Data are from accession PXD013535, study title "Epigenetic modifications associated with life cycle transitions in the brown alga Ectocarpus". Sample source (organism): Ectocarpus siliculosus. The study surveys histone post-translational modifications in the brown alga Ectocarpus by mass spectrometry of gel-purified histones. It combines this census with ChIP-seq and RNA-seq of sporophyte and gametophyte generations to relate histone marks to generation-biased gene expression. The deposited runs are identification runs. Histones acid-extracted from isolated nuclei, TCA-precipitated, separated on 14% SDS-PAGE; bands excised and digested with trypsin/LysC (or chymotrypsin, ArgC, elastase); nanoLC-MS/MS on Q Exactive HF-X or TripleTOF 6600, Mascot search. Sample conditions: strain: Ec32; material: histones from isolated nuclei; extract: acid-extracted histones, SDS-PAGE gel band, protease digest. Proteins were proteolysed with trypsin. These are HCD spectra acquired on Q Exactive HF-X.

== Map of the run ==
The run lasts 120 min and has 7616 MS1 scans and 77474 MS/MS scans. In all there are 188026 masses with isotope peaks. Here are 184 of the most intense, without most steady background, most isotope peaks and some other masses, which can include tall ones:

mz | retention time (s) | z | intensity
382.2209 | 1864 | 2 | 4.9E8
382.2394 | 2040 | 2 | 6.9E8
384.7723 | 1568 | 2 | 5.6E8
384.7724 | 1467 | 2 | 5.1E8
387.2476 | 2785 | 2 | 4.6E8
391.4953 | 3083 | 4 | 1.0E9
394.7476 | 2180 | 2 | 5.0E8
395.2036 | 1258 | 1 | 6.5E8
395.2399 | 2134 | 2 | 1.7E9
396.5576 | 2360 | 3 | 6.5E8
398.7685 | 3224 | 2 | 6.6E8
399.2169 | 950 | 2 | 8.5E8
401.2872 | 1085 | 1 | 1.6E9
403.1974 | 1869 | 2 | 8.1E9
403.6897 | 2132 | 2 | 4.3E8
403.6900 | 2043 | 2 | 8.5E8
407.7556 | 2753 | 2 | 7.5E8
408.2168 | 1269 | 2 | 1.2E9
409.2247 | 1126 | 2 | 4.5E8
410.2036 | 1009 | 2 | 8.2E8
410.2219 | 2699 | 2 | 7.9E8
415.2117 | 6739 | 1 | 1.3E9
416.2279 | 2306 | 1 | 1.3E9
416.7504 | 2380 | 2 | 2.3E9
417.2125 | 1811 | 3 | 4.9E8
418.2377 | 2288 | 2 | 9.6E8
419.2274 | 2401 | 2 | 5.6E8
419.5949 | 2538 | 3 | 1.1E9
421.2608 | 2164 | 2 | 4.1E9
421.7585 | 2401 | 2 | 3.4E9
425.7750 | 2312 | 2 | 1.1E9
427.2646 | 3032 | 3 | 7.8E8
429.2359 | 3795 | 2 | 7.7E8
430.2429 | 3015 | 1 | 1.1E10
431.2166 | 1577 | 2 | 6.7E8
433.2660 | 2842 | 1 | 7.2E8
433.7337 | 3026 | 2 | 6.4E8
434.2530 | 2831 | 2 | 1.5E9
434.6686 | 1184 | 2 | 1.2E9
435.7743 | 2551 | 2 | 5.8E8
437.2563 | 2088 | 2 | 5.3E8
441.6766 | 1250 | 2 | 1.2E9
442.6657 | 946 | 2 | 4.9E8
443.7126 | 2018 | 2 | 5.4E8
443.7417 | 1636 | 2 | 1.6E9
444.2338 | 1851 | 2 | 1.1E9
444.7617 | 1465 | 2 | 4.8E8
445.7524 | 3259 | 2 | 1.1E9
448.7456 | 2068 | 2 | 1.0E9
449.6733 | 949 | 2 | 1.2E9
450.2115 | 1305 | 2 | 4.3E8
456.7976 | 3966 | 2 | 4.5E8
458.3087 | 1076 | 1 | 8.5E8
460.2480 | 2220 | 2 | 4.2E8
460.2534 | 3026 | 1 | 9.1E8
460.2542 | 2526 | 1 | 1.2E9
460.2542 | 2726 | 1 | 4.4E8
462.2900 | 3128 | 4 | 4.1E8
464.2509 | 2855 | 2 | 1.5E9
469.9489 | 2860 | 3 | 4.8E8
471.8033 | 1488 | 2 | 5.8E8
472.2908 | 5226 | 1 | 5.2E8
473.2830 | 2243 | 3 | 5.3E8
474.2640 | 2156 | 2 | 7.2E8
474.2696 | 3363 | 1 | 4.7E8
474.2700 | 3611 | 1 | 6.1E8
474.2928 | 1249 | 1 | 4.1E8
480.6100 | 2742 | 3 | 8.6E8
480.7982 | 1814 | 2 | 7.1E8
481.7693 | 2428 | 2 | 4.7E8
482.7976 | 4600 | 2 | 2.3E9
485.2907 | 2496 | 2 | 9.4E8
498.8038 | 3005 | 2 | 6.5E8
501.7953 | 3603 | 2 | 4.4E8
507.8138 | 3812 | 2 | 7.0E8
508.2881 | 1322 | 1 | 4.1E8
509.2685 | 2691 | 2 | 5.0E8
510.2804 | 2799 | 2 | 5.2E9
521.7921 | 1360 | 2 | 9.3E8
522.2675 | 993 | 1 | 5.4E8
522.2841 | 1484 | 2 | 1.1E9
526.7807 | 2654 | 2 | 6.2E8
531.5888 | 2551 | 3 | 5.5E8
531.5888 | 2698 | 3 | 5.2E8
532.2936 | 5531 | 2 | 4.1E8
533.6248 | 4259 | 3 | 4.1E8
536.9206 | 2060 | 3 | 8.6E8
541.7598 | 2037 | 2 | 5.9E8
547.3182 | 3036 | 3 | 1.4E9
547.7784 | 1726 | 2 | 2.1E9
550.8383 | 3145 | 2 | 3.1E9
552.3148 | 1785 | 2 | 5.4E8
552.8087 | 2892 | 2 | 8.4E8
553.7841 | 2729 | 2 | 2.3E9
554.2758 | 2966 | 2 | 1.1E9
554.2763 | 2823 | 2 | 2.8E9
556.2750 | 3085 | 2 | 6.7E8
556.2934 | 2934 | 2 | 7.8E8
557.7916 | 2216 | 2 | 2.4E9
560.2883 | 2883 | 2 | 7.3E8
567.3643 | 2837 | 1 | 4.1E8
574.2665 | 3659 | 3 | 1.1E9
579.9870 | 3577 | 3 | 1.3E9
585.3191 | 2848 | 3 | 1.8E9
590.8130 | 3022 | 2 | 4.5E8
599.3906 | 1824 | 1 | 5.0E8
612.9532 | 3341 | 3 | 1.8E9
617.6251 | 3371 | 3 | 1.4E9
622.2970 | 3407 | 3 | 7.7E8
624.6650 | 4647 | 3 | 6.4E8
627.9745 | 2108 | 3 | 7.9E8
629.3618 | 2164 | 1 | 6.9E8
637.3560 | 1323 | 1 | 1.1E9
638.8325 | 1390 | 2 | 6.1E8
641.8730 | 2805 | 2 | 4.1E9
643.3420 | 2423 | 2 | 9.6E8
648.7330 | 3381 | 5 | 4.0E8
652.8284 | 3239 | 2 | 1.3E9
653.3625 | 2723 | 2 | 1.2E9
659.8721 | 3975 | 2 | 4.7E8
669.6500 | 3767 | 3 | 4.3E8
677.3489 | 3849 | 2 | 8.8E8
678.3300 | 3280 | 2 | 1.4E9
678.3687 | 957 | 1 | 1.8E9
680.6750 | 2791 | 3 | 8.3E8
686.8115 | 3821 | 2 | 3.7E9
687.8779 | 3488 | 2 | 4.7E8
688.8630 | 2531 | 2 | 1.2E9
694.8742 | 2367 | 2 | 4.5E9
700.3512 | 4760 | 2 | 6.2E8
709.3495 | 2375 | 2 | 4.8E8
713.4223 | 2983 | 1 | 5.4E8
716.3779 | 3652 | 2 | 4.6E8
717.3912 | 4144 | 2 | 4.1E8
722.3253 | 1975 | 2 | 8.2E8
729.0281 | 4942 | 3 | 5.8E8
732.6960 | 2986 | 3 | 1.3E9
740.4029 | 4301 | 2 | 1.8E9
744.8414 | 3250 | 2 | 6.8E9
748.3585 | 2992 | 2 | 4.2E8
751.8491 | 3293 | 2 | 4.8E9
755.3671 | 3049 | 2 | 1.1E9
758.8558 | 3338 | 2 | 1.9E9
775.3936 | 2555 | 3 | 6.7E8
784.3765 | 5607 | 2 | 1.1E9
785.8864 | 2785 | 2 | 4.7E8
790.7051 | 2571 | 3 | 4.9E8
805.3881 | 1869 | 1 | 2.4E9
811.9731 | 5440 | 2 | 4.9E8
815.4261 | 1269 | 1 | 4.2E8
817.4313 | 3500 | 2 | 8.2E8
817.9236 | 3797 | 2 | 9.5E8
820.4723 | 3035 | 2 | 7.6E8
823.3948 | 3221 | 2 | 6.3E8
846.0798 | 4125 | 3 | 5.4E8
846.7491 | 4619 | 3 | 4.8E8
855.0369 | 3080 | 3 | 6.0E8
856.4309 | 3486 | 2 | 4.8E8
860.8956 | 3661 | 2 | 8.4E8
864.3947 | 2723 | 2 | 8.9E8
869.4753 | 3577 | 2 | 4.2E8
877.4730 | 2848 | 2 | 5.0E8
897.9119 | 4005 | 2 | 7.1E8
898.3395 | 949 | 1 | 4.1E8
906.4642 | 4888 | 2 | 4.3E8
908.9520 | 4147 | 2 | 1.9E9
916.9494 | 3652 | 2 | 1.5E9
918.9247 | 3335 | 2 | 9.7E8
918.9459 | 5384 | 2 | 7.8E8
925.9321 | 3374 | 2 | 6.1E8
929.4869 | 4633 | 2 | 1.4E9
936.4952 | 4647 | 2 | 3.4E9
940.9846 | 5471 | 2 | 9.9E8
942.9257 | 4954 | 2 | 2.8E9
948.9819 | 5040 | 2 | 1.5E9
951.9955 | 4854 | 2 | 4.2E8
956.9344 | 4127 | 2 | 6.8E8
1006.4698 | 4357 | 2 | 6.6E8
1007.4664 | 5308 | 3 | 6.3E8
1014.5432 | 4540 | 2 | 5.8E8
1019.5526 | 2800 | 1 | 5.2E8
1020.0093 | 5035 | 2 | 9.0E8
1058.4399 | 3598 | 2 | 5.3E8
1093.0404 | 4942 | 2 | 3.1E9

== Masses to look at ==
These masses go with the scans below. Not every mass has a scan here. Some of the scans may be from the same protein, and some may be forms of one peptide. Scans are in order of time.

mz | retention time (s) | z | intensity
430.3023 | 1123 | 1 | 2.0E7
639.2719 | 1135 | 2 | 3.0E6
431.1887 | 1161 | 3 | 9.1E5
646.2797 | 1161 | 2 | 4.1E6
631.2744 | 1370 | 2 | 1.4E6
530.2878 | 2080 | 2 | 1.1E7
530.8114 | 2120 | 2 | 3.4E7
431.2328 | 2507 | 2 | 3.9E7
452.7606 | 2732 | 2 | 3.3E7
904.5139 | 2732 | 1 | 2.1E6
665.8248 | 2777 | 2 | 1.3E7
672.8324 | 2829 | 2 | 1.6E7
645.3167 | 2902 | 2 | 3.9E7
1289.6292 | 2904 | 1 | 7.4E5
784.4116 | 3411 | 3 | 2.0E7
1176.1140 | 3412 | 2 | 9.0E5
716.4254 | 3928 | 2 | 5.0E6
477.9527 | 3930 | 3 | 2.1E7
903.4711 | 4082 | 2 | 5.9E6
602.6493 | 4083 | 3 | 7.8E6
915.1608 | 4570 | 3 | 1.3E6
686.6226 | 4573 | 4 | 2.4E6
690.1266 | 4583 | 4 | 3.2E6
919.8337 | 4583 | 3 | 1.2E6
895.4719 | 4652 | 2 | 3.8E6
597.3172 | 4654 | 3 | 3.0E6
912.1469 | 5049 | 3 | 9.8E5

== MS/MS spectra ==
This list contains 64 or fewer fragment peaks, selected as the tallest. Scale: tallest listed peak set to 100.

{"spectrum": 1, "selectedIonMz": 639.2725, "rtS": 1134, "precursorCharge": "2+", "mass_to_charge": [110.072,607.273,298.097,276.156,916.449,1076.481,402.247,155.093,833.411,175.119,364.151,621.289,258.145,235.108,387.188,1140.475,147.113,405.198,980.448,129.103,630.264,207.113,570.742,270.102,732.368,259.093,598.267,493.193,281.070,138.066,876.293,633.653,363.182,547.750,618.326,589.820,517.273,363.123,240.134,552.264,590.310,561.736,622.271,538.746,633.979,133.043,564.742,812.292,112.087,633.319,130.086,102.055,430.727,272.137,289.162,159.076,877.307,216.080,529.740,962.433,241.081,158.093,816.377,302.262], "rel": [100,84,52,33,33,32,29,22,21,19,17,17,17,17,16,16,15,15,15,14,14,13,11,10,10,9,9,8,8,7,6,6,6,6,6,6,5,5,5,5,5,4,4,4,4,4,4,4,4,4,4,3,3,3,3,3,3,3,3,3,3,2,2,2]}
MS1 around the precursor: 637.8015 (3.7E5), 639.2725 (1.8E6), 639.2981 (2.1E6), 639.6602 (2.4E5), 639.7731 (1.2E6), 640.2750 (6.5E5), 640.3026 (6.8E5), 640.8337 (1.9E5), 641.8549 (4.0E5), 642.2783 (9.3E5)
Peak identities: y1 = 175.119; y2 = 289.162; y3 = 402.247; y4 = 517.273; y5 = 618.326; y6 = 732.368; y7 = 833.411; y8 = 980.448; y9 = 1140.475; y9 2+ = 570.742; b2 = 298.097; b7 = 876.293; y1-NH3 = 158.093; y2-NH3 = 272.137; y7-NH3 = 816.377; y8-CH4SO = 916.449; y8-H2O = 962.433; y9-CH4SO = 1076.481; y9-CH4SO 2+ = 538.746; y9-H2O 2+ = 561.736; a2 = 270.102; precursor-CH4SO 2+ = 607.273; precursor-H2O 2+ = 630.264; imm H = 110.072; imm R-NH3 = 112.087; imm C(cam) = 133.043
Match: HC(cam)M(ox)TNTDLNR
Probability: 0.99

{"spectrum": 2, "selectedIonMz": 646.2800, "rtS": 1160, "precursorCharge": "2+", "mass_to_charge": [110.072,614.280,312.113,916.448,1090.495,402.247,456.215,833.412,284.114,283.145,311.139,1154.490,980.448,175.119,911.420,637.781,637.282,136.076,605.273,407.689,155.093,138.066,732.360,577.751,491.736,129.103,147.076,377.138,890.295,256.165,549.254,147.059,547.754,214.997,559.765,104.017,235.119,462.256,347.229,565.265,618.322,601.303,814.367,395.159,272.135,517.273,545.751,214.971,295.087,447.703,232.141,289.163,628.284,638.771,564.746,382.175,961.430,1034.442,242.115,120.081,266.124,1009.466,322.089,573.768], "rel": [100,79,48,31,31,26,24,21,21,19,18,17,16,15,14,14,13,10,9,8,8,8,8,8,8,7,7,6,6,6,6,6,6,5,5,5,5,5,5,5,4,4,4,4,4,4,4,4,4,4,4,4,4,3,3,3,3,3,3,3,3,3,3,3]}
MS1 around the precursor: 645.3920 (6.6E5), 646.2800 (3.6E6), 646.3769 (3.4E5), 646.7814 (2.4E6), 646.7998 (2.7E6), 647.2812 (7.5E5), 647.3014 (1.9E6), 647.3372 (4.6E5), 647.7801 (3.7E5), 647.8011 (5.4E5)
Relative to scan 1, the neutral mass is about 14.01 Da heavier. Recurring here: that scan's y1, y2, y3, y4, y5, y6, y7 and y8. Moved by the same mass, divided by the ion's charge: that scan's b2 to 312.113, y9 to 1154.490, y9 2+ to 577.751.
Peak identities: y1 = 175.119; y2 = 289.163; y3 = 402.247; y4 = 517.273; y5 = 618.322; y6 = 732.360; y7 = 833.412; y8 = 980.448; y9 = 1154.490; y9 2+ = 577.751; b2 = 312.113; y2-NH3 = 272.135; y8-CH4SO = 916.448; y9-CH4SO = 1090.495; y9-CH4SO 2+ = 545.751; precursor-CH4SO 2+ = 614.280; C(pam)M(ox) internal = 322.089; imm H = 110.072
Match: HC(pam)M(ox)TNTDLNR
Probability: 0.90

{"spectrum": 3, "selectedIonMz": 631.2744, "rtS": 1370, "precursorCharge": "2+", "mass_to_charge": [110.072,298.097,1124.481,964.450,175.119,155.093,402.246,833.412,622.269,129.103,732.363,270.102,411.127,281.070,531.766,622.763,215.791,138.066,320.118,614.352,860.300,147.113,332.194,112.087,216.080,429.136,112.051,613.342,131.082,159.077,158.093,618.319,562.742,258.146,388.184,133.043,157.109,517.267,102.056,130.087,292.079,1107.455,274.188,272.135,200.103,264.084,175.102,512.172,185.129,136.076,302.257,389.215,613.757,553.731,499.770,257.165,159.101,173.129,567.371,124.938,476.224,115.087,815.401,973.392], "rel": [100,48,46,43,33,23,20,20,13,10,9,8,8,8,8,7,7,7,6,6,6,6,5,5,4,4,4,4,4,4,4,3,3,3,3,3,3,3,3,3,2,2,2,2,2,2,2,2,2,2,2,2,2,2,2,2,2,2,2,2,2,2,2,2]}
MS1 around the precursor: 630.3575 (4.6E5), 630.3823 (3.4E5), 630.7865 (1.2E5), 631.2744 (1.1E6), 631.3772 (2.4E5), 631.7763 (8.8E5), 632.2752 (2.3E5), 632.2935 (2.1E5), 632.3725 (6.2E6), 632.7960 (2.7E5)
Compared with scan 1, the neutral mass is about 16.00 Da lighter. Recurring here: that scan's b2, y1, y3, y4, y5, y6 and y7. Moved by the same mass, divided by the ion's charge: that scan's b7 to 860.300, y8 to 964.450, y9 to 1124.481, y9 2+ to 562.742.
Peak identities: y1 = 175.119; y3 = 402.246; y4 = 517.267; y5 = 618.319; y6 = 732.363; y7 = 833.412; y8 = 964.450; y9 = 1124.481; y9 2+ = 562.742; b2 = 298.097; b3 = 429.136; b7 = 860.300; b8 = 973.392; y1-H2O = 157.109; y1-NH3 = 158.093; y2-NH3 = 272.135; y7-H2O = 815.401; y9-NH3 = 1107.455; b3-H2O = 411.127; b4-H2O = 512.172; a2 = 270.102; precursor-H2O 2+ = 622.269; precursor-NH3 2+ = 622.763; C(cam)M-CO internal = 264.084; C(cam)M internal = 292.079; imm H = 110.072; imm R-NH3 = 112.087; imm C(cam) = 133.043
Match: HC(cam)MTNTDLNR
Probability: 0.99

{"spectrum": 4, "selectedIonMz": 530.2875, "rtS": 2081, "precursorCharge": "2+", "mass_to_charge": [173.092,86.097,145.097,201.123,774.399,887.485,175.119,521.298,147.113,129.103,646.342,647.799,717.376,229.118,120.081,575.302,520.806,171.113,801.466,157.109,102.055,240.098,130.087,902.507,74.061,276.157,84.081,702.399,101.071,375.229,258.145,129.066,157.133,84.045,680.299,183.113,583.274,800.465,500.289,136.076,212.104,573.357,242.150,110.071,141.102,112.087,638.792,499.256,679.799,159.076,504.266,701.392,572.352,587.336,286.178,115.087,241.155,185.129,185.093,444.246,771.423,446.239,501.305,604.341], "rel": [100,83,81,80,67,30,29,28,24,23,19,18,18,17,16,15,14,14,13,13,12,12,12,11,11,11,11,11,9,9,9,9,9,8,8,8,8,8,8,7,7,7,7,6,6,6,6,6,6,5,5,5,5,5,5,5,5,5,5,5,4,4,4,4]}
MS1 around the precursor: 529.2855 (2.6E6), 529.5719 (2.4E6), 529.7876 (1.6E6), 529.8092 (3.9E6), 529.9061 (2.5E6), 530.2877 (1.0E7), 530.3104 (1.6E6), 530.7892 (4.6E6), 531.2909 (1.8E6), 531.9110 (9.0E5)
Peak identities: y1 = 147.113; y2 = 276.157; y3 = 375.229; y4 = 504.266; y5 = 575.302; y6 = 646.342; y7 = 717.376; y8 = 774.399; y9 = 887.485; y9 2+ = 444.246; b2 = 173.092; b3 = 286.178; y1-H2O = 129.103; y1-NH3 = 130.087; y2-H2O = 258.145; a1 = 74.061; a2 = 145.097; GA-CO internal = 101.071; GA internal = 129.066; AL-CO internal = 157.133; LG internal = 171.113; AL internal = 185.129; EV-CO internal = 201.123; EV internal = 229.118; ALG internal = 242.150; imm E-H2O = 84.045; imm K-NH3 = 84.081; imm L/I = 86.097; imm E = 102.055
Match: TALGAAAEVEK
Probability: 0.99

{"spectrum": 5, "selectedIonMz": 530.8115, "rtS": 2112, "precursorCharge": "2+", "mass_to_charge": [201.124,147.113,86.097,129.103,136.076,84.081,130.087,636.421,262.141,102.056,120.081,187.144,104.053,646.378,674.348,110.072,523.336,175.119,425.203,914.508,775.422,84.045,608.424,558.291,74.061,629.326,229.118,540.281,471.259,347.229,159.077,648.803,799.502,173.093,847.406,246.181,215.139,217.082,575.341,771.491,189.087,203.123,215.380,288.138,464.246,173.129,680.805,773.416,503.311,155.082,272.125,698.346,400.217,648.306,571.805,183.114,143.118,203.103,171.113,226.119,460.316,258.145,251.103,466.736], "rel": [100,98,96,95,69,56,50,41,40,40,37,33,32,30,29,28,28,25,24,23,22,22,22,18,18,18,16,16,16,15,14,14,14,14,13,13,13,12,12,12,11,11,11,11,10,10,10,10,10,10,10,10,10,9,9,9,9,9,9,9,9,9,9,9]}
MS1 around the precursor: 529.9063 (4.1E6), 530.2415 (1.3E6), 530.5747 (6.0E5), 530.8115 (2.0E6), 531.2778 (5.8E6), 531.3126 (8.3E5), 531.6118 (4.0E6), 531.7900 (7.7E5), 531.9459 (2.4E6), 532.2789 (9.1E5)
Peak identities: y1 = 147.113; y2 = 262.141; y3 = 425.203; b5 = 523.336; b6 = 636.421; b8 = 914.508; y1-H2O = 129.103; y1-NH3 = 130.087; a6 = 608.424; imm K-NH3 = 84.081; imm L/I = 86.097; imm Y = 136.076
Match: RGPLVIYDK
Probability: 0.98

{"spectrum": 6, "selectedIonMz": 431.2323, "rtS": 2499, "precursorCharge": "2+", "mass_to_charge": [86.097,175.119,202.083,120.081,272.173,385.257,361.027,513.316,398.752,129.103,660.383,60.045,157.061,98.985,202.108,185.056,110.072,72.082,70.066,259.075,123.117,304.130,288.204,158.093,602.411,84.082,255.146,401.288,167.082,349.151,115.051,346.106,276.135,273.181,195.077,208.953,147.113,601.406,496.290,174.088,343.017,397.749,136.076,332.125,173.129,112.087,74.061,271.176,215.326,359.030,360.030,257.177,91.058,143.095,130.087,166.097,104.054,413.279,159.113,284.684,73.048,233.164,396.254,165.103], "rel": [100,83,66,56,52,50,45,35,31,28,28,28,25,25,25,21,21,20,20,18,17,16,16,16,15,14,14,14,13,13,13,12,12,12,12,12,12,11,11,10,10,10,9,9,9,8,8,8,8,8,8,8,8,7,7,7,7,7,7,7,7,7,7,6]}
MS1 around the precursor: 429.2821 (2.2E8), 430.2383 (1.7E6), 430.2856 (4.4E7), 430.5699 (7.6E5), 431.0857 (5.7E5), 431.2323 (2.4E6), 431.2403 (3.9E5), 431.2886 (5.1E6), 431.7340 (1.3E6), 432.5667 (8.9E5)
Peak identities: y1 = 175.119; y2 = 272.173; y3 = 385.257; y4 = 513.316; y5 = 660.383; b2 = 202.083; b3 = 349.151; y1-NH3 = 158.093; y2-NH3 = 255.146; y4-NH3 = 496.290; b2-NH3 = 185.056; b3-NH3 = 332.125; a1 = 60.045; a2 = 174.088; FQ internal = 276.135; imm P = 70.066; imm L/I = 86.097; imm R-NH3 = 112.087; imm F = 120.081
Match: SNFQLPR
Probability: 0.99

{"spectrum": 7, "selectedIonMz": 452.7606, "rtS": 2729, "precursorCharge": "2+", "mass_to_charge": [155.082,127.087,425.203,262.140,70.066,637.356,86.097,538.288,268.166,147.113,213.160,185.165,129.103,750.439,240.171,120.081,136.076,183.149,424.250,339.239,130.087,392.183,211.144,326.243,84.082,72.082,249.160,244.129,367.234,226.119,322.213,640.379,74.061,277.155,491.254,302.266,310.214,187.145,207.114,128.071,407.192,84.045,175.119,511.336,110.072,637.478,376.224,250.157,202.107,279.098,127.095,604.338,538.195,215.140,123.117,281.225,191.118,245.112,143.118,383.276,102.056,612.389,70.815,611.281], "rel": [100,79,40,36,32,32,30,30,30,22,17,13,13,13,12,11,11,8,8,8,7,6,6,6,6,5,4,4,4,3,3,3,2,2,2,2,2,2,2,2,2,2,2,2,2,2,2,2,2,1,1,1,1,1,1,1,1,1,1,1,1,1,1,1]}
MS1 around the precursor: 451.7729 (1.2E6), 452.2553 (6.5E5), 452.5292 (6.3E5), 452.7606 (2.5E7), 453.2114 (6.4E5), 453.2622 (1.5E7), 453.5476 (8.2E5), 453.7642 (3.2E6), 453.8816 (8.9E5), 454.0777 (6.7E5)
Compared with scan 5, the neutral mass is about 156.10 Da lighter. Shared peaks include that scan's y1, y2 and y3. Moved by the same mass: scan 5's b5 to 367.234 (b4 here).
Peak identities: y1 = 147.113; y2 = 262.140; y3 = 425.203; y4 = 538.288; y5 = 637.356; y6 = 750.439; y7 2+ = 424.250; b2 = 155.082; b3 = 268.166; b4 = 367.234; y1-H2O = 129.103; y1-NH3 = 130.087; y2-H2O = 244.129; y2-NH3 = 245.112; y3-H2O = 407.192; b3-H2O = 250.157; a2 = 127.087; a3 = 240.171; a4 = 339.239; PL-CO internal = 183.149; LV-CO internal = 185.165; PL internal = 211.144; LV internal = 213.160; IY-CO internal = 249.160; IY internal = 277.155; YD internal = 279.098; PLV internal = 310.214; LVI internal = 326.243; VIY internal = 376.224; IYD internal = 392.183; VIYD internal = 491.254; imm P = 70.066; imm V = 72.082; imm K-NH3 = 84.082; imm L/I = 86.097; imm Y = 136.076
Match: GPLVIYDK
Probability: 0.99

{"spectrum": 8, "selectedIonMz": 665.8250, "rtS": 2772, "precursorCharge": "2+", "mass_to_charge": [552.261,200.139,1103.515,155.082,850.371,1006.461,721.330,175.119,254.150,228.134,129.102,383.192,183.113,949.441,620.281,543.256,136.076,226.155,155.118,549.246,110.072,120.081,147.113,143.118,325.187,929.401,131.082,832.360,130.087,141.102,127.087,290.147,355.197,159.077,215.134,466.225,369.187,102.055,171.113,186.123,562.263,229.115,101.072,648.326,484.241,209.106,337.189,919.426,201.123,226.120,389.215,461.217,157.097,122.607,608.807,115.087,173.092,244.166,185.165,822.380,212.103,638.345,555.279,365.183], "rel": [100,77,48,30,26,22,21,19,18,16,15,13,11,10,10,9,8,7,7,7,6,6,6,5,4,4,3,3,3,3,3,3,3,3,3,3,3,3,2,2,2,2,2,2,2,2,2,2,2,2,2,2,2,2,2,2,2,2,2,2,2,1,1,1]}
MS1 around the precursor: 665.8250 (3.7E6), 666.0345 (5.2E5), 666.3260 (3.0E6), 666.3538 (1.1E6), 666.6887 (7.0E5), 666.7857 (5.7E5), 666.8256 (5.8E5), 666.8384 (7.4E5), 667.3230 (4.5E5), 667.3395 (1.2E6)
Peak identities: y1 = 175.119; y2 = 290.147; y3 = 389.215; y4 = 549.246; y5 = 620.281; y6 = 721.330; y7 = 850.371; y8 = 949.441; y9 = 1006.461; y10 = 1103.515; y10 2+ = 552.261; y11 2+ = 608.807; b2 = 228.134; b3 = 325.187; y7-H2O = 832.360; y10-H2O 2+ = 543.256; b4-NH3 = 365.183; a2 = 200.139; PG-CO internal = 127.087; GV-CO internal = 129.102; PG internal = 155.082; GV internal = 157.097; TA internal = 173.092; PGV internal = 254.150; PGVE internal = 383.192; PGVET internal = 484.241; PGVETA internal = 555.279; imm E = 102.055
Match: NLPGVETAC(cam)VDR
Probability: 0.99

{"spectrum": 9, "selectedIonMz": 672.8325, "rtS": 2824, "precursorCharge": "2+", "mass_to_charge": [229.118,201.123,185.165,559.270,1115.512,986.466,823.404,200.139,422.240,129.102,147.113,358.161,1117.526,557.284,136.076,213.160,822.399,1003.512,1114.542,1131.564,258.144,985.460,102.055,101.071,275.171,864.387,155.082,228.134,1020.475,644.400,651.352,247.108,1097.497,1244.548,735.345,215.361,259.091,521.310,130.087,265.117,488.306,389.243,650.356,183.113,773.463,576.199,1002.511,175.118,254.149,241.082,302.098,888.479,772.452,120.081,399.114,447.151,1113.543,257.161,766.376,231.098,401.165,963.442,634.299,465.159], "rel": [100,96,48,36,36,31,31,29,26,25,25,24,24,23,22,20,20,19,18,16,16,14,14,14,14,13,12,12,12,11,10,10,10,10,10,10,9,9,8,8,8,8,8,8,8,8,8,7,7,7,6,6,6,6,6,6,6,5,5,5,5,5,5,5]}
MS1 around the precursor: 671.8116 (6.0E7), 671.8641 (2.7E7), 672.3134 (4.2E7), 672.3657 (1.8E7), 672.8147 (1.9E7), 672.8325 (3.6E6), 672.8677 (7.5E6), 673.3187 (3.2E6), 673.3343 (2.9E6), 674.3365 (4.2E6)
Peak identities: none made
Match: unidentified

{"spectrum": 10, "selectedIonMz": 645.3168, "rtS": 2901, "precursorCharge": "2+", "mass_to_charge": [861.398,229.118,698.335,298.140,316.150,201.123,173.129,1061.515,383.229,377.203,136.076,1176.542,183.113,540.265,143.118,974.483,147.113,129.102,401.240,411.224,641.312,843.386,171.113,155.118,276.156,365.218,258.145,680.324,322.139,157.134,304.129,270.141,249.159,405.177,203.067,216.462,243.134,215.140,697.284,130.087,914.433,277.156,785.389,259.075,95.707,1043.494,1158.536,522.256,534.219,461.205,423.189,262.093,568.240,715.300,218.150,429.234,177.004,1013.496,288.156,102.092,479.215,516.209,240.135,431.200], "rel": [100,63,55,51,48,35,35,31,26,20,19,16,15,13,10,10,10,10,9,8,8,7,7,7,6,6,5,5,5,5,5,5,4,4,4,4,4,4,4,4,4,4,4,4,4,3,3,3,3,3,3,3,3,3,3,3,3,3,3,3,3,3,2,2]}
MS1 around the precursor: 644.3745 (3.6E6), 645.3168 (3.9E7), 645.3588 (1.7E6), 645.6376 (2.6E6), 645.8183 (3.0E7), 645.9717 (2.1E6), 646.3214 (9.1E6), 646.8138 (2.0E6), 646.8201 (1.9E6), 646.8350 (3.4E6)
Peak identities: y1 = 147.113; y2 = 276.156; y3 = 377.203; y4 = 540.265; y5 = 641.312; y6 = 698.335; y7 = 861.398; y7 2+ = 431.200; y8 = 974.483; y9 = 1061.515; y10 = 1176.542; b2 = 229.118; b3 = 316.150; b4 = 429.234; y1-H2O = 129.102; y1-NH3 = 130.087; y2-H2O = 258.145; y4-H2O = 522.256; y6-H2O = 680.324; y7-H2O = 843.386; y9-H2O = 1043.494; y10-H2O = 1158.536; b3-H2O = 298.140; b4-H2O = 411.224; a2 = 201.123; a3 = 288.156; a4 = 401.240; DS internal = 203.067; IY-CO internal = 249.159; IY internal = 277.156; YGT-H2O internal = 304.129; YGT internal = 322.139; GTYT internal = 423.189; DSIY internal = 479.215; imm Y = 136.076
Match: LDSIYGTYTEK
Probability: 0.99

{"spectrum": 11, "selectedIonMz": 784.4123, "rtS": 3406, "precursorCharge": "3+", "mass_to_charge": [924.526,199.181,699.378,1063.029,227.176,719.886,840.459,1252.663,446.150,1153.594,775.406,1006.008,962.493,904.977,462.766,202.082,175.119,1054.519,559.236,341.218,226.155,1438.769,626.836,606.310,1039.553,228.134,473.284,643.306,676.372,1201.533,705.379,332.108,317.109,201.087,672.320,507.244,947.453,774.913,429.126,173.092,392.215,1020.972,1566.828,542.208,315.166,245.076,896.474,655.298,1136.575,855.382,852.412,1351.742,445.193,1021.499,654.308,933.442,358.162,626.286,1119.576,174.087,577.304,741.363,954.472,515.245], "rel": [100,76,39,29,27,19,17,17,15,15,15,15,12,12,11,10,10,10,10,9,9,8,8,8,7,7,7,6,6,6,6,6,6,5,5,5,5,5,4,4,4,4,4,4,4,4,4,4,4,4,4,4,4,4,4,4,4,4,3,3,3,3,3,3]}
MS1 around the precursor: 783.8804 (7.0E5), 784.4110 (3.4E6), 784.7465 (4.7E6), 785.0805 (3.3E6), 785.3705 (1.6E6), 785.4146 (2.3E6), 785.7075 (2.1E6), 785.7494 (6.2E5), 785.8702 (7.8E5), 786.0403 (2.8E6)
Peak identities: y1 = 175.119; y4 = 473.284; y6 = 699.378; y8 = 924.526; y8 2+ = 462.766; y9 = 1039.553; y10 = 1153.594; y10 2+ = 577.304; y11 = 1252.663; y11 2+ = 626.836; y12 = 1351.742; y12 2+ = 676.372; y13 = 1438.769; y13 2+ = 719.886; y14 = 1566.828; y15 2+ = 840.459; y16 2+ = 904.977; y17 2+ = 962.493; y18 2+ = 1006.008; y19 2+ = 1063.029; y20 2+ = 1119.576; b2 = 227.176; b3 = 341.218; b6 = 672.320; y10-NH3 = 1136.575; y14-H2O 2+ = 774.913; y14-NH3 2+ = 775.406; y16-NH3 2+ = 896.474; y19-NH3 2+ = 1054.519; b6-H2O = 654.308; b6-NH3 = 655.298; a2 = 199.181; NS-CO internal = 174.087; NS internal = 202.082; PK internal = 226.155; IN internal = 228.134; DE internal = 245.076; INS internal = 315.166; NSD internal = 317.109; SDE internal = 332.108; DEI internal = 358.162; SDEI internal = 445.193; NSDE internal = 446.150
Match: IINSDEIQSVVNDPKPEAQVR
Probability: 0.99
Likely also present: EALM(ox)TTVHAMTATQM(ox)VVDGTSK (3+), giving b2 = 201.087; y4 = 392.215; y5 = 507.244; y6 = 606.310; y7 = 705.379; y8 = 852.412

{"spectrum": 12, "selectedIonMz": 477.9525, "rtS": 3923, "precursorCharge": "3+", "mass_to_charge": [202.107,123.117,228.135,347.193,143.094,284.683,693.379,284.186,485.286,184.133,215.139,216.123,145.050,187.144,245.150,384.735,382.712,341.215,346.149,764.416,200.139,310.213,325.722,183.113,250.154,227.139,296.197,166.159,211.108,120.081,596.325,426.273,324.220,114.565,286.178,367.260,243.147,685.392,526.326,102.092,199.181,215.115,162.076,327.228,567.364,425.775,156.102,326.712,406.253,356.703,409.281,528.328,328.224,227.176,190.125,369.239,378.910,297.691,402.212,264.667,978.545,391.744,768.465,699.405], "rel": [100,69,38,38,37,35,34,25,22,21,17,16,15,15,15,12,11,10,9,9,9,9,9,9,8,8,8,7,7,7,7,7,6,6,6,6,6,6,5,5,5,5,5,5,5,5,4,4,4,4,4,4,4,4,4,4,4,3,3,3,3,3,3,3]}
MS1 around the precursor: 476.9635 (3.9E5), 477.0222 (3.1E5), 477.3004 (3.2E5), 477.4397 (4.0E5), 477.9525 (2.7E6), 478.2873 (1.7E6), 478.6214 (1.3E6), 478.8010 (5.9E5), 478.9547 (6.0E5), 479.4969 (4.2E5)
Peak identities: y6 = 596.325; y7 = 693.379; y7 2+ = 347.193; y8 = 764.416; y8 2+ = 382.712; y10 = 978.545; b2 = 228.135; b3 = 341.215; y2-NH3 = 215.115; b2-NH3 = 211.108; a2 = 200.139; TLA internal = 286.178; LLT-H2O internal = 310.213; LLT internal = 328.224
Match: LNLLTLAPGGHIGR
Probability: 0.90

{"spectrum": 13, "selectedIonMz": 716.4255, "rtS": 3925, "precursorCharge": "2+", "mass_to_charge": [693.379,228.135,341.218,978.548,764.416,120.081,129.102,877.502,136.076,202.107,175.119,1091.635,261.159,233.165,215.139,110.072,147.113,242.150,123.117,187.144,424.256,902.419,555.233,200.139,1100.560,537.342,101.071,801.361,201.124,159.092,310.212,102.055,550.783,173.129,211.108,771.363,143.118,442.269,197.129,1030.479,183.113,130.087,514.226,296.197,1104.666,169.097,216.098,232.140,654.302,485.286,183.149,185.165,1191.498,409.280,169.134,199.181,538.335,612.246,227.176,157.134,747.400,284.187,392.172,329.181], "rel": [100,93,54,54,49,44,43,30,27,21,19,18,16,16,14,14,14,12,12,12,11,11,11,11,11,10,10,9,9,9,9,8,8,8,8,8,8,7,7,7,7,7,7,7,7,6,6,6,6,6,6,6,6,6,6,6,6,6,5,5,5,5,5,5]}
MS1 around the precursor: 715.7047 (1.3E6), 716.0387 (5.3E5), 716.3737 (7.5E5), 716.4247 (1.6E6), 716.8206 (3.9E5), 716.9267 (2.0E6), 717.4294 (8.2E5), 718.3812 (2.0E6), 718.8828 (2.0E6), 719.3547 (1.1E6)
The same neutral mass as scan 12, at another charge and at about the same time. Recurring here: that scan's b2, b3, y7, y8 and y10.
Peak identities: y1 = 175.119; y2 = 232.140; y7 = 693.379; y8 = 764.416; y9 = 877.502; y10 = 978.548; y11 = 1091.635; b2 = 228.135; b3 = 341.218; b2-NH3 = 211.108; b5-H2O = 537.342; a2 = 200.139; AP internal = 169.097; LT-CO internal = 187.144; LT-H2O internal = 197.129; LL-CO internal = 199.181; LT internal = 215.139; LL internal = 227.176; NLLT internal = 442.269; imm H = 110.072
Match: LNLLTLAPGGHIGR
Probability: 0.99

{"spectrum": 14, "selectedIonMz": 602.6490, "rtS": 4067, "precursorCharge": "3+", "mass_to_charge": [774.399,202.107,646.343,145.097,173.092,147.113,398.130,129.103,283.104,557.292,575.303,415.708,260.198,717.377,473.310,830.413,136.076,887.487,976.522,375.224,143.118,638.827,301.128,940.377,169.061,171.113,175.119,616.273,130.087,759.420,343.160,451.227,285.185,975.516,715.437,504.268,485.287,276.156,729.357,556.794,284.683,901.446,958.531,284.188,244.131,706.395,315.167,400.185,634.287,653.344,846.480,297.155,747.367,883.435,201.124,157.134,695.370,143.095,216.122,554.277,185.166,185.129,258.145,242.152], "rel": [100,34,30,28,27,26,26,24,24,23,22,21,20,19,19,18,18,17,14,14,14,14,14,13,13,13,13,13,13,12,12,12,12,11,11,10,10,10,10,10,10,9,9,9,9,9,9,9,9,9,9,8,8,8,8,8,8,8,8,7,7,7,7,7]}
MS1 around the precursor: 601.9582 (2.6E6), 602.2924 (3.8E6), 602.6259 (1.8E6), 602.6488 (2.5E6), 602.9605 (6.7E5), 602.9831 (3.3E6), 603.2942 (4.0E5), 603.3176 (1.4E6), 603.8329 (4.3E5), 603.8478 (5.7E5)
Relative to scan 4, this peptide measures about 746.36 Da heavier. Recurring here: that scan's y2, y3, y4, y5, y6, y7, y8 and y9.
Peak identities: y1 = 147.113; y2 = 276.156; y3 = 375.224; y4 = 504.268; y5 = 575.303; y6 = 646.343; y7 = 717.377; y8 = 774.399; y9 = 887.487; y10 = 958.531; b2 = 173.092; b3 = 244.131; b4 = 315.167; b7 = 634.287; b8 = 747.367; y1-H2O = 129.103; y1-NH3 = 130.087; y2-H2O = 258.145; y5-H2O = 557.292; b4-H2O = 297.155; b7-H2O = 616.273; b8-H2O = 729.357; b9-H2O = 830.413; b10-H2O = 901.446; a2 = 145.097; LG-CO internal = 143.118; AL-CO internal = 157.134; LG internal = 171.113; AL internal = 185.129; ALG internal = 242.152; AAAE internal = 343.160
Match: TAAAM(ox)ATLTALGAAAEVEK
Probability: 0.99
Likely also present: EGNDLYHEMIEGGVIK (3+), giving y2 = 260.198; y5 = 473.310; y7 = 715.437; y8 = 846.480; y9 = 975.516

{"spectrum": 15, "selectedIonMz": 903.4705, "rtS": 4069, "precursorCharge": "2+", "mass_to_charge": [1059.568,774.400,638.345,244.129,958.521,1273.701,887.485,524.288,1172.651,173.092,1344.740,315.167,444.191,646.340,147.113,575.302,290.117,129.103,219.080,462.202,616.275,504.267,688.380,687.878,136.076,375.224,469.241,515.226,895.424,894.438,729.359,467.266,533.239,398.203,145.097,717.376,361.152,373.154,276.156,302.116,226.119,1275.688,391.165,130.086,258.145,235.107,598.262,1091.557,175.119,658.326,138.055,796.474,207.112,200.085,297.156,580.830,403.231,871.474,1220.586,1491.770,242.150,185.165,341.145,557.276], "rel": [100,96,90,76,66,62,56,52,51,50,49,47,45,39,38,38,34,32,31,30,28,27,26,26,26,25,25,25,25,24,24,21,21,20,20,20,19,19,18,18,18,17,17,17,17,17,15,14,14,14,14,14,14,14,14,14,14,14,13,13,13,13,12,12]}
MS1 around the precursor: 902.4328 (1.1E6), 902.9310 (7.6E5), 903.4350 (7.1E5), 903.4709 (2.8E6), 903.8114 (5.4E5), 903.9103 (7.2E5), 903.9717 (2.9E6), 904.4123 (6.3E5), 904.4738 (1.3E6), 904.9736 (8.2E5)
The same neutral mass as scan 14, in a different charge state and at about the same time. The peaks in common include scan 14's y3, y4, y5, y6, y7, y8, y9 and y10.
Peak identities: y1 = 147.113; y2 = 276.156; y3 = 375.224; y4 = 504.267; y5 = 575.302; y6 = 646.340; y7 = 717.376; y8 = 774.400; y9 = 887.485; y10 = 958.521; y11 = 1059.568; y12 = 1172.651; y13 = 1273.701; y14 = 1344.740; y15 = 1491.770; b2 = 173.092; b3 = 244.129; b4 = 315.167; b5 = 462.202; b6 = 533.239; y1-H2O = 129.103; y1-NH3 = 130.086; y2-H2O = 258.145; b3-H2O = 226.119; b4-H2O = 297.156; b5-CH4SO = 398.203; b5-H2O = 444.191; b6-CH4SO = 469.241; b6-H2O = 515.226; b7-H2O = 616.275; b8-H2O = 729.359; a2 = 145.097; precursor-CH4SO 2+ = 871.474; AM(ox) internal = 219.080; ALG internal = 242.150; AAM(ox) internal = 290.117; AAAM(ox) internal = 361.152; AM(ox)AT internal = 391.165
Match: TAAAM(ox)ATLTALGAAAEVEK
Probability: 0.99

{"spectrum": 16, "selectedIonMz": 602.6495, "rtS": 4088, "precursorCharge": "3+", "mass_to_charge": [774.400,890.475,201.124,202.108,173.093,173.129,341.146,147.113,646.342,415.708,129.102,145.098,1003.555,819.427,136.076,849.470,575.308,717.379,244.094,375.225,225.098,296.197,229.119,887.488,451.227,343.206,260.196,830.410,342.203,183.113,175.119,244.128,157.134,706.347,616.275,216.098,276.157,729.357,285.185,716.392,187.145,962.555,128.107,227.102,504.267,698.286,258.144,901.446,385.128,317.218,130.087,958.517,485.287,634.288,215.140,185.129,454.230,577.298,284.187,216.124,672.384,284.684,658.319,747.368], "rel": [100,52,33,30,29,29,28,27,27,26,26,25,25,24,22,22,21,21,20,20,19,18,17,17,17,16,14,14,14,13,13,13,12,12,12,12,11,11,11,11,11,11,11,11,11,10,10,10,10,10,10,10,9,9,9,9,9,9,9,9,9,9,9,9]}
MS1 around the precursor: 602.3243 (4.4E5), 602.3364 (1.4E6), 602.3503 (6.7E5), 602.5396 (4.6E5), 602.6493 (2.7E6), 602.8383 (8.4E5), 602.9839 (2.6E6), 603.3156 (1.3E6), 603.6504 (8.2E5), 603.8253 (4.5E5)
Same neutral mass as scan 15, in a different charge state and at about the same time. Shared peaks include scan 15's y3, y4, y5, y6, y7, y8, y9 and y10.
Peak identities: y1 = 147.113; y2 = 276.157; y3 = 375.225; y4 = 504.267; y5 = 575.308; y6 = 646.342; y7 = 717.379; y8 = 774.400; y9 = 887.488; y10 = 958.517; b2 = 173.093; b3 = 244.128; b7 = 634.288; b8 = 747.368; y1-H2O = 129.102; y1-NH3 = 130.087; y2-H2O = 258.144; b7-H2O = 616.275; b8-H2O = 729.357; b9-H2O = 830.410; b10-H2O = 901.446; a2 = 145.098
Match: TAAAM(ox)ATLTALGAAAEVEK
Probability: 0.99
Likely also present: VTIALEEMGLK (2+), giving b2 = 201.124; y2 = 260.196; y3 = 317.218; y6 = 706.347; y7 = 819.427; y9 = 1003.555

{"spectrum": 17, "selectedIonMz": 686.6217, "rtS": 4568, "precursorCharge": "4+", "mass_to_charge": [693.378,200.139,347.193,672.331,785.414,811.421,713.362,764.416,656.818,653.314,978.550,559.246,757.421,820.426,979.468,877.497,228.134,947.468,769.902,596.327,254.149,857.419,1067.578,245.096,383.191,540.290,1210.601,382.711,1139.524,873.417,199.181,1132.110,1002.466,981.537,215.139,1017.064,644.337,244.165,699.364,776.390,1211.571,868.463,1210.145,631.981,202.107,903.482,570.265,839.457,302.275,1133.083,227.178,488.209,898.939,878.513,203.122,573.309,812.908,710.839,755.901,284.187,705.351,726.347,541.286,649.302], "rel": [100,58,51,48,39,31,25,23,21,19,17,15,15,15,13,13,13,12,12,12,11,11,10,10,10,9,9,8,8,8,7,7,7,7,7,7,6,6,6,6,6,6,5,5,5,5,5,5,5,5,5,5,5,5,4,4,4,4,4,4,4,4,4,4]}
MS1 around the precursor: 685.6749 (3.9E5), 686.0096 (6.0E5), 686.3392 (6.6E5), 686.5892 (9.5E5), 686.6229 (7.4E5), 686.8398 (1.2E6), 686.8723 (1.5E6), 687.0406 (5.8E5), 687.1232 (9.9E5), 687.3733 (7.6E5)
Compared with scan 13, the neutral mass is about 1311.62 Da heavier. Recurring here: scan 13's y7, y8, y9 and y10.
Peak identities: y6 = 596.327; y7 = 693.378; y7 2+ = 347.193; y8 = 764.416; y8 2+ = 382.711; y9 = 877.497; y10 = 978.550; y18 2+ = 981.537; y19 2+ = 1017.064; y20 2+ = 1067.578; y21 2+ = 1132.110; y23 2+ = 1210.145; y24 3+ = 839.457; b2 = 228.134; b12 2+ = 656.818; b13 2+ = 713.362; a2 = 200.139; LL-CO internal = 199.181; LT internal = 215.139; LL internal = 227.178; PGV internal = 254.149; PGVE internal = 383.191
Match: NLPGVETAC(cam)VDRLNLLTLAPGGHIGR
Probability: 0.99
Likely also present: SREDALLPM(ox)YLQVAHEFADLHDR (4+), giving b4 = 488.209; y4 = 540.290; b5 = 559.246; b6 = 672.331; b7 = 785.414; y7 = 873.417; y8 = 1002.466; y9 = 1139.524

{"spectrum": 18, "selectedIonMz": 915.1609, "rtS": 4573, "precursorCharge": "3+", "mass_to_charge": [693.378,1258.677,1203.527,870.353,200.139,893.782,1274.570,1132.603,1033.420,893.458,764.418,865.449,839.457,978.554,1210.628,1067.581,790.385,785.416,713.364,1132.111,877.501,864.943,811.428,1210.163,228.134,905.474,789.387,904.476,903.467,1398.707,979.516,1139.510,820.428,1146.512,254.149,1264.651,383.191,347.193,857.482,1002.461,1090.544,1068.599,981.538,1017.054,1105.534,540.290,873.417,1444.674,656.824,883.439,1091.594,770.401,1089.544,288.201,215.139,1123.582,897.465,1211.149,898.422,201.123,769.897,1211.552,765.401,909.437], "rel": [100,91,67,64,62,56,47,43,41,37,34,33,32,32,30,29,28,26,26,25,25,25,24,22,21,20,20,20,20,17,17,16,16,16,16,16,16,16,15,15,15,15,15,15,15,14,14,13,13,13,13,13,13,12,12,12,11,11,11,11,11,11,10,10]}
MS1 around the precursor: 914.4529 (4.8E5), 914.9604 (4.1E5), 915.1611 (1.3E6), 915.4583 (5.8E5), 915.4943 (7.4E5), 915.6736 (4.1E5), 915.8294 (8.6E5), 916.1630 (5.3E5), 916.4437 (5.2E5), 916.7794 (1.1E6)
Same neutral mass as scan 17, in a different charge state and at about the same time. Recurring here: that scan's y9, y10, y18 2+, y19 2+, y20 2+, y21 2+, y23 2+ and y24 3+.
Peak identities: y7 = 693.378; y7 2+ = 347.193; y8 = 764.418; y9 = 877.501; y10 = 978.554; y18 2+ = 981.538; y19 2+ = 1017.054; y20 2+ = 1067.581; y21 2+ = 1132.111; y23 2+ = 1210.163; y24 2+ = 1258.677; y24 3+ = 839.457; b2 = 228.134; b12 2+ = 656.824; b13 2+ = 713.364; y21-NH3 2+ = 1123.582; b11-NH3 = 1139.510; a2 = 200.139; PGV internal = 254.149; PGVE internal = 383.191; y21 2+ M+1 = 1132.603
Match: NLPGVETAC(cam)VDRLNLLTLAPGGHIGR
Probability: 0.90

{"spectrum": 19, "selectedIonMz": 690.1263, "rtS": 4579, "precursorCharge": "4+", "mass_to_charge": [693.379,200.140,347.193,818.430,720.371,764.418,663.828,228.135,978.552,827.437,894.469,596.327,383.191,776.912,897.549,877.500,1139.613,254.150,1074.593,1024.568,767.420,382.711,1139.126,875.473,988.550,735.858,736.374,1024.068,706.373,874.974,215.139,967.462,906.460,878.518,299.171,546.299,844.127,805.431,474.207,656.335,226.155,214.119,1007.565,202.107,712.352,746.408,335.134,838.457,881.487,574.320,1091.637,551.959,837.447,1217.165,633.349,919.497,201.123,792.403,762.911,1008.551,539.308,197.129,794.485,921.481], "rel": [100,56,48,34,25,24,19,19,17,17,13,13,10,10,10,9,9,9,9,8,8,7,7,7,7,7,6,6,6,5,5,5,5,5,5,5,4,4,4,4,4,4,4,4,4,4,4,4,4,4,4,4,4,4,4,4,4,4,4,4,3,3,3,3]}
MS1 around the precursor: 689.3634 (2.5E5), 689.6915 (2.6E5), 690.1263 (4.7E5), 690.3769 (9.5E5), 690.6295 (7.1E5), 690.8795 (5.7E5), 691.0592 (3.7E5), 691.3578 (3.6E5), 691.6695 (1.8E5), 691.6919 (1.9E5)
Against scan 18, this peptide measures about 14.02 Da heavier. Recurring here: that scan's b2, y7, y7 2+, y8, y9 and y10. Shifted by that mass, divided by the ion's charge: scan 18's b12 2+ to 663.828, b13 2+ to 720.371, y18 2+ to 988.550, y19 2+ to 1024.068, y20 2+ to 1074.593.
Peak identities: y5 = 539.308; y6 = 596.327; y7 = 693.379; y7 2+ = 347.193; y8 = 764.418; y8 2+ = 382.711; y9 = 877.500; y10 = 978.552; y11 = 1091.637; y15 2+ = 794.485; y18 2+ = 988.550; y19 2+ = 1024.068; y20 2+ = 1074.593; y23 2+ = 1217.165; y24 3+ = 844.127; y24 4+ = 633.349; b2 = 228.135; b12 2+ = 663.828; b13 2+ = 720.371; a2 = 200.140; LT-H2O internal = 197.129; LT internal = 215.139; PGV internal = 254.150; PGVE internal = 383.191; y19 2+ M+1 = 1024.568
Match: NLPGVETAC(pam)VDRLNLLTLAPGGHIGR
Probability: 0.70

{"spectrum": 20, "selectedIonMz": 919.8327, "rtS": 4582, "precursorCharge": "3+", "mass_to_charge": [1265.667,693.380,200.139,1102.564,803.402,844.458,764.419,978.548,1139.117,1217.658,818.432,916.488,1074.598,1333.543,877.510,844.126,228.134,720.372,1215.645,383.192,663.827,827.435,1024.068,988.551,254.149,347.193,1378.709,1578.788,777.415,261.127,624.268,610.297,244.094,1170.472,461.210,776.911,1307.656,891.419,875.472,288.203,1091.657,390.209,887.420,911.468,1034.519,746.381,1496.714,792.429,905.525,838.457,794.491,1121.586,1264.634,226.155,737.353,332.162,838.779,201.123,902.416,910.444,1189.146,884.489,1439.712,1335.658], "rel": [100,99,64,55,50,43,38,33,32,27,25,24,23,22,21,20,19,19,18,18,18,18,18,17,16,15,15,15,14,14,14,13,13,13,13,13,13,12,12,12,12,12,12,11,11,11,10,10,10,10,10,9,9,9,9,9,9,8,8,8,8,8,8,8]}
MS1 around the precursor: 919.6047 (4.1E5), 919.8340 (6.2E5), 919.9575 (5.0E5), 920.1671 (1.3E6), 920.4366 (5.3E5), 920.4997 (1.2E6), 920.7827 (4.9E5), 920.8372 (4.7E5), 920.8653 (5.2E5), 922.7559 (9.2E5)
Peak identities: y7 = 693.380; y7 2+ = 347.193; y8 = 764.419; y9 = 877.510; y10 = 978.548; y15 2+ = 794.491; y18 2+ = 988.551; y19 2+ = 1024.068; y20 2+ = 1074.598; y21 2+ = 1139.117; y24 2+ = 1265.667; y24 3+ = 844.126; b2 = 228.134; b12 2+ = 663.827; b13 = 1439.712; b13 2+ = 720.372; a2 = 200.139; PGV internal = 254.149; PGVE internal = 383.192; y24 3+ M+1 = 844.458
Match: NLPGVETAC(pam)VDRLNLLTLAPGGHIGR
Probability: 0.40

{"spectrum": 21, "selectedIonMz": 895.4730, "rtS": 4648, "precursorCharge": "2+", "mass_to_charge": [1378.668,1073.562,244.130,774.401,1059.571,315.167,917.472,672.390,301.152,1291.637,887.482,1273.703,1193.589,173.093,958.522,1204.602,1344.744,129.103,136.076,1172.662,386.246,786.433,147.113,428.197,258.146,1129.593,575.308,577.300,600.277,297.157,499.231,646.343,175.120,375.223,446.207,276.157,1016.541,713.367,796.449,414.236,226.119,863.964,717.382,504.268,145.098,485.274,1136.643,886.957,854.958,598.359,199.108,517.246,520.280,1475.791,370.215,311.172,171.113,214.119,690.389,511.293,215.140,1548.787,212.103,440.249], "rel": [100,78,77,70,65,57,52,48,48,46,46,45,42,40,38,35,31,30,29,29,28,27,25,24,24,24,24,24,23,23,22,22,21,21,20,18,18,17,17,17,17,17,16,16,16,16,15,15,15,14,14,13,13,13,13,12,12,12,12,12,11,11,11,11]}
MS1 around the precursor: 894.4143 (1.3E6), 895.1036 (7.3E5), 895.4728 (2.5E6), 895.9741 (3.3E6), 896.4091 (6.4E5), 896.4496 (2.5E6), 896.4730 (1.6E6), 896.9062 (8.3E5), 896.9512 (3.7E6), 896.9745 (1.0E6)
Against scan 14, the neutral mass is about 15.99 Da lighter. Shared peaks include that scan's y3, y4, y5, y6, y7, y8, y9 and y10.
Peak identities: y1 = 147.113; y2 = 276.157; y3 = 375.223; y4 = 504.268; y5 = 575.308; y6 = 646.343; y7 = 717.382; y8 = 774.401; y9 = 887.482; y10 = 958.522; y11 = 1059.571; y12 = 1172.662; y13 = 1273.703; y14 = 1344.744; y15 = 1475.791; b2 = 173.093; b3 = 244.130; b4 = 315.167; b5 = 446.207; b6 = 517.246; b11 = 1016.541; b12 = 1073.562; y1-H2O = 129.103; y2-H2O = 258.146; b3-H2O = 226.119; b4-H2O = 297.157; b5-H2O = 428.197; b6-H2O = 499.231; b7-H2O = 600.277; b8-H2O = 713.367; a2 = 145.098; precursor-NH3 2+ = 886.957; LG internal = 171.113; AAA internal = 214.119; TL internal = 215.140
Match: TAAAMATLTALGAAAEVEK
Probability: 0.99
Likely also present: SGVGISSMGVMNPGLVMR (2+), giving y1 = 175.120; b4 = 301.152; b5 = 414.236; y6 = 672.390; y7 = 786.433; y8 = 917.472; y11 = 1204.602; y12 = 1291.637; y13 = 1378.668

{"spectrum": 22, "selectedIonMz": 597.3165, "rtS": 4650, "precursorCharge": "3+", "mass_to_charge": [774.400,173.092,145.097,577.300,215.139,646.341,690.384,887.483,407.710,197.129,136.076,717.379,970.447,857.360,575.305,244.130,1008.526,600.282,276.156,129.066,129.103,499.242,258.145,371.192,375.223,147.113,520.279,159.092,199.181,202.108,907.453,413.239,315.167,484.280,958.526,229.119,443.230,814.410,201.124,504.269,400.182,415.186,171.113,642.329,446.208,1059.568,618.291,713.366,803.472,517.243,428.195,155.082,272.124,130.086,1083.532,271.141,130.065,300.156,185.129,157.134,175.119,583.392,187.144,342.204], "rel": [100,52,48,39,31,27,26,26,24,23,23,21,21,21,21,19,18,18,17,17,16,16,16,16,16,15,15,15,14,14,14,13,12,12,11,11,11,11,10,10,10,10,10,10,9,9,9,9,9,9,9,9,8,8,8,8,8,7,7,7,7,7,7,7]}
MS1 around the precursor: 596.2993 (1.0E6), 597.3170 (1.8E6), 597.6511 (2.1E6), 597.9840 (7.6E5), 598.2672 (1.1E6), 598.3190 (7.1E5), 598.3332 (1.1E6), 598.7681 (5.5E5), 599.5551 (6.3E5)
Same neutral mass as scan 21, at another charge and at about the same time. Recurring here: scan 21's y4, y5, y6, y7, y8, y9, y10 and y11.
Peak identities: y1 = 147.113; y2 = 276.156; y3 = 375.223; y4 = 504.269; y5 = 575.305; y6 = 646.341; y7 = 717.379; y8 = 774.400; y9 = 887.483; y10 = 958.526; y11 = 1059.568; b2 = 173.092; b3 = 244.130; b4 = 315.167; b5 = 446.208; b6 = 517.243; b7 = 618.291; y1-H2O = 129.103; y1-NH3 = 130.086; y2-H2O = 258.145; b2-H2O = 155.082; b5-H2O = 428.195; b7-H2O = 600.282; b8-H2O = 713.366; b9-H2O = 814.410; a2 = 145.097; GA internal = 129.066; AL-CO internal = 157.134; LG internal = 171.113; AL internal = 185.129; TL-CO internal = 187.144; TL-H2O internal = 197.129; EV-CO internal = 201.124; TL internal = 215.139; EV internal = 229.119; GAAA internal = 271.141; AAE internal = 272.124; AEV internal = 300.156; AAEV internal = 371.192
Match: TAAAMATLTALGAAAEVEK
Probability: 0.99

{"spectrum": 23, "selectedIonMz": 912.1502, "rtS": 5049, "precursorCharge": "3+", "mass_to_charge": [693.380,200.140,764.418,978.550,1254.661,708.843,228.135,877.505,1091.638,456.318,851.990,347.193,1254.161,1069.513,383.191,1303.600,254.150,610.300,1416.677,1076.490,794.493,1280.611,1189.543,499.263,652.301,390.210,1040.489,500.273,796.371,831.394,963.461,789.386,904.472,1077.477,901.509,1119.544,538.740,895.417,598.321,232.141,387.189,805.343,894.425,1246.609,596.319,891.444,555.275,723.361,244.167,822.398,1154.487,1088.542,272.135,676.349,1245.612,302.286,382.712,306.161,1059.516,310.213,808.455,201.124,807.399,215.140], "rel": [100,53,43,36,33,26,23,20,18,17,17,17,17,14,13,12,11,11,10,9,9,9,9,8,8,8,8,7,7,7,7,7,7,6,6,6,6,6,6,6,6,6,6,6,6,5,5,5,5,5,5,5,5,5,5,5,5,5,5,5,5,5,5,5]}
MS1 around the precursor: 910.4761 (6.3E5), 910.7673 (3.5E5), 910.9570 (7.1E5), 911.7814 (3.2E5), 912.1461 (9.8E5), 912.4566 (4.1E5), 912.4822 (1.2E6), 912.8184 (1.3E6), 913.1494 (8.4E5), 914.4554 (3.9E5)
Peak identities: y2 = 232.141; y7 = 693.380; y7 2+ = 347.193; y8 = 764.418; y8 2+ = 382.712; y9 = 877.505; y10 = 978.550; y11 = 1091.638; y16 2+ = 851.990; y24 2+ = 1254.161; b2 = 228.135; b12 = 1303.600; b12 2+ = 652.301; b13 = 1416.677; b13 2+ = 708.843; y7-NH3 = 676.349; a2 = 200.140; LT internal = 215.140; PGV internal = 254.150; DR internal = 272.135; PGVE internal = 383.191; GVET internal = 387.189; DRLN internal = 499.263; PGVETA internal = 555.275; y24 2+ M+1 = 1254.661
Match: NLPGVETAC(triox)VDRLNLLTLAPGGHIGR
Probability: 0.35

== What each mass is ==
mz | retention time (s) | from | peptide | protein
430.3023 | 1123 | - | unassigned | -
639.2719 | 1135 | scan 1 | HC(cam)M(ox)TNTDLNR | Large ribosomal subunit protein uL4 C-terminal domain-containing protein (D7G1N6)
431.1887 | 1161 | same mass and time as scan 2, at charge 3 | HC(pam)M(ox)TNTDLNR | Large ribosomal subunit protein uL4 C-terminal domain-containing protein (D7G1N6)
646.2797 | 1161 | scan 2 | HC(pam)M(ox)TNTDLNR | Large ribosomal subunit protein uL4 C-terminal domain-containing protein (D7G1N6)
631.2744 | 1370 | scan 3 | HC(cam)MTNTDLNR | Large ribosomal subunit protein uL4 C-terminal domain-containing protein (D7G1N6)
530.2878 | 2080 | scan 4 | TALGAAAEVEK | Large ribosomal subunit protein uL4 C-terminal domain-containing protein (D7G1N6)
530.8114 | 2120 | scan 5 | RGPLVIYDK | Large ribosomal subunit protein uL4 C-terminal domain-containing protein (D7G1N6)
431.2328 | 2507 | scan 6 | SNFQLPR | Large ribosomal subunit protein uL4 C-terminal domain-containing protein (D7G1N6)
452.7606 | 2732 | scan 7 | GPLVIYDK | Large ribosomal subunit protein uL4 C-terminal domain-containing protein (D7G1N6)
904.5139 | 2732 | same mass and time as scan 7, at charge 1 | GPLVIYDK | Large ribosomal subunit protein uL4 C-terminal domain-containing protein (D7G1N6)
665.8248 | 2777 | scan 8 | NLPGVETAC(cam)VDR | Large ribosomal subunit protein uL4 C-terminal domain-containing protein (D7G1N6)
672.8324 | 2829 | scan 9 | unassigned | -
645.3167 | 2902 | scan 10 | LDSIYGTYTEK | Large ribosomal subunit protein uL4 C-terminal domain-containing protein (D7G1N6)
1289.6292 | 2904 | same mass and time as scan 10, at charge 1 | LDSIYGTYTEK | Large ribosomal subunit protein uL4 C-terminal domain-containing protein (D7G1N6)
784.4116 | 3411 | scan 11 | IINSDEIQSVVNDPKPEAQVR | Large ribosomal subunit protein uL4 C-terminal domain-containing protein (D7G1N6)
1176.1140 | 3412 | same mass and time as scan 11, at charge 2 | IINSDEIQSVVNDPKPEAQVR | Large ribosomal subunit protein uL4 C-terminal domain-containing protein (D7G1N6)
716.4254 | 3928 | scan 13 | LNLLTLAPGGHIGR | Large ribosomal subunit protein uL4 C-terminal domain-containing protein (D7G1N6)
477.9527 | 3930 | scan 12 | LNLLTLAPGGHIGR | Large ribosomal subunit protein uL4 C-terminal domain-containing protein (D7G1N6)
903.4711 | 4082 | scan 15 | TAAAM(ox)ATLTALGAAAEVEK | Large ribosomal subunit protein uL4 C-terminal domain-containing protein (D7G1N6)
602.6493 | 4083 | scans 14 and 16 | TAAAM(ox)ATLTALGAAAEVEK | Large ribosomal subunit protein uL4 C-terminal domain-containing protein (D7G1N6)
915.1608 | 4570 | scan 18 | NLPGVETAC(cam)VDRLNLLTLAPGGHIGR | Large ribosomal subunit protein uL4 C-terminal domain-containing protein (D7G1N6)
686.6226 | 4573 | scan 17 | NLPGVETAC(cam)VDRLNLLTLAPGGHIGR | Large ribosomal subunit protein uL4 C-terminal domain-containing protein (D7G1N6)
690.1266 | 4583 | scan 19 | NLPGVETAC(pam)VDRLNLLTLAPGGHIGR (uncertain) | Large ribosomal subunit protein uL4 C-terminal domain-containing protein (D7G1N6), if the peptide is right
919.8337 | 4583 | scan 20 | NLPGVETAC(pam)VDRLNLLTLAPGGHIGR (only a guess) | Large ribosomal subunit protein uL4 C-terminal domain-containing protein (D7G1N6), if the peptide is right
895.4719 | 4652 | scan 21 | TAAAMATLTALGAAAEVEK | Large ribosomal subunit protein uL4 C-terminal domain-containing protein (D7G1N6)
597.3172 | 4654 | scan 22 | TAAAMATLTALGAAAEVEK | Large ribosomal subunit protein uL4 C-terminal domain-containing protein (D7G1N6)
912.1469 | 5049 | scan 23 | NLPGVETAC(triox)VDRLNLLTLAPGGHIGR (only a guess) | Large ribosomal subunit protein uL4 C-terminal domain-containing protein (D7G1N6), if the peptide is right

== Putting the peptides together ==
- Scans 1, 2, 3, 4, 5, 6, 7, 8, 10, 11, 12, 13, 14, 15, 16, 17, 18, 21 and 22: 11 peptides of Large ribosomal subunit protein uL4 C-terminal domain-containing protein (Esi_0454_0002, D7G1N6). These scans cover residues 162-180, 203-211, 221-246, 258-268 and 273-310 of its 379 residues. Scans 19, 20 and 23 may belong here too.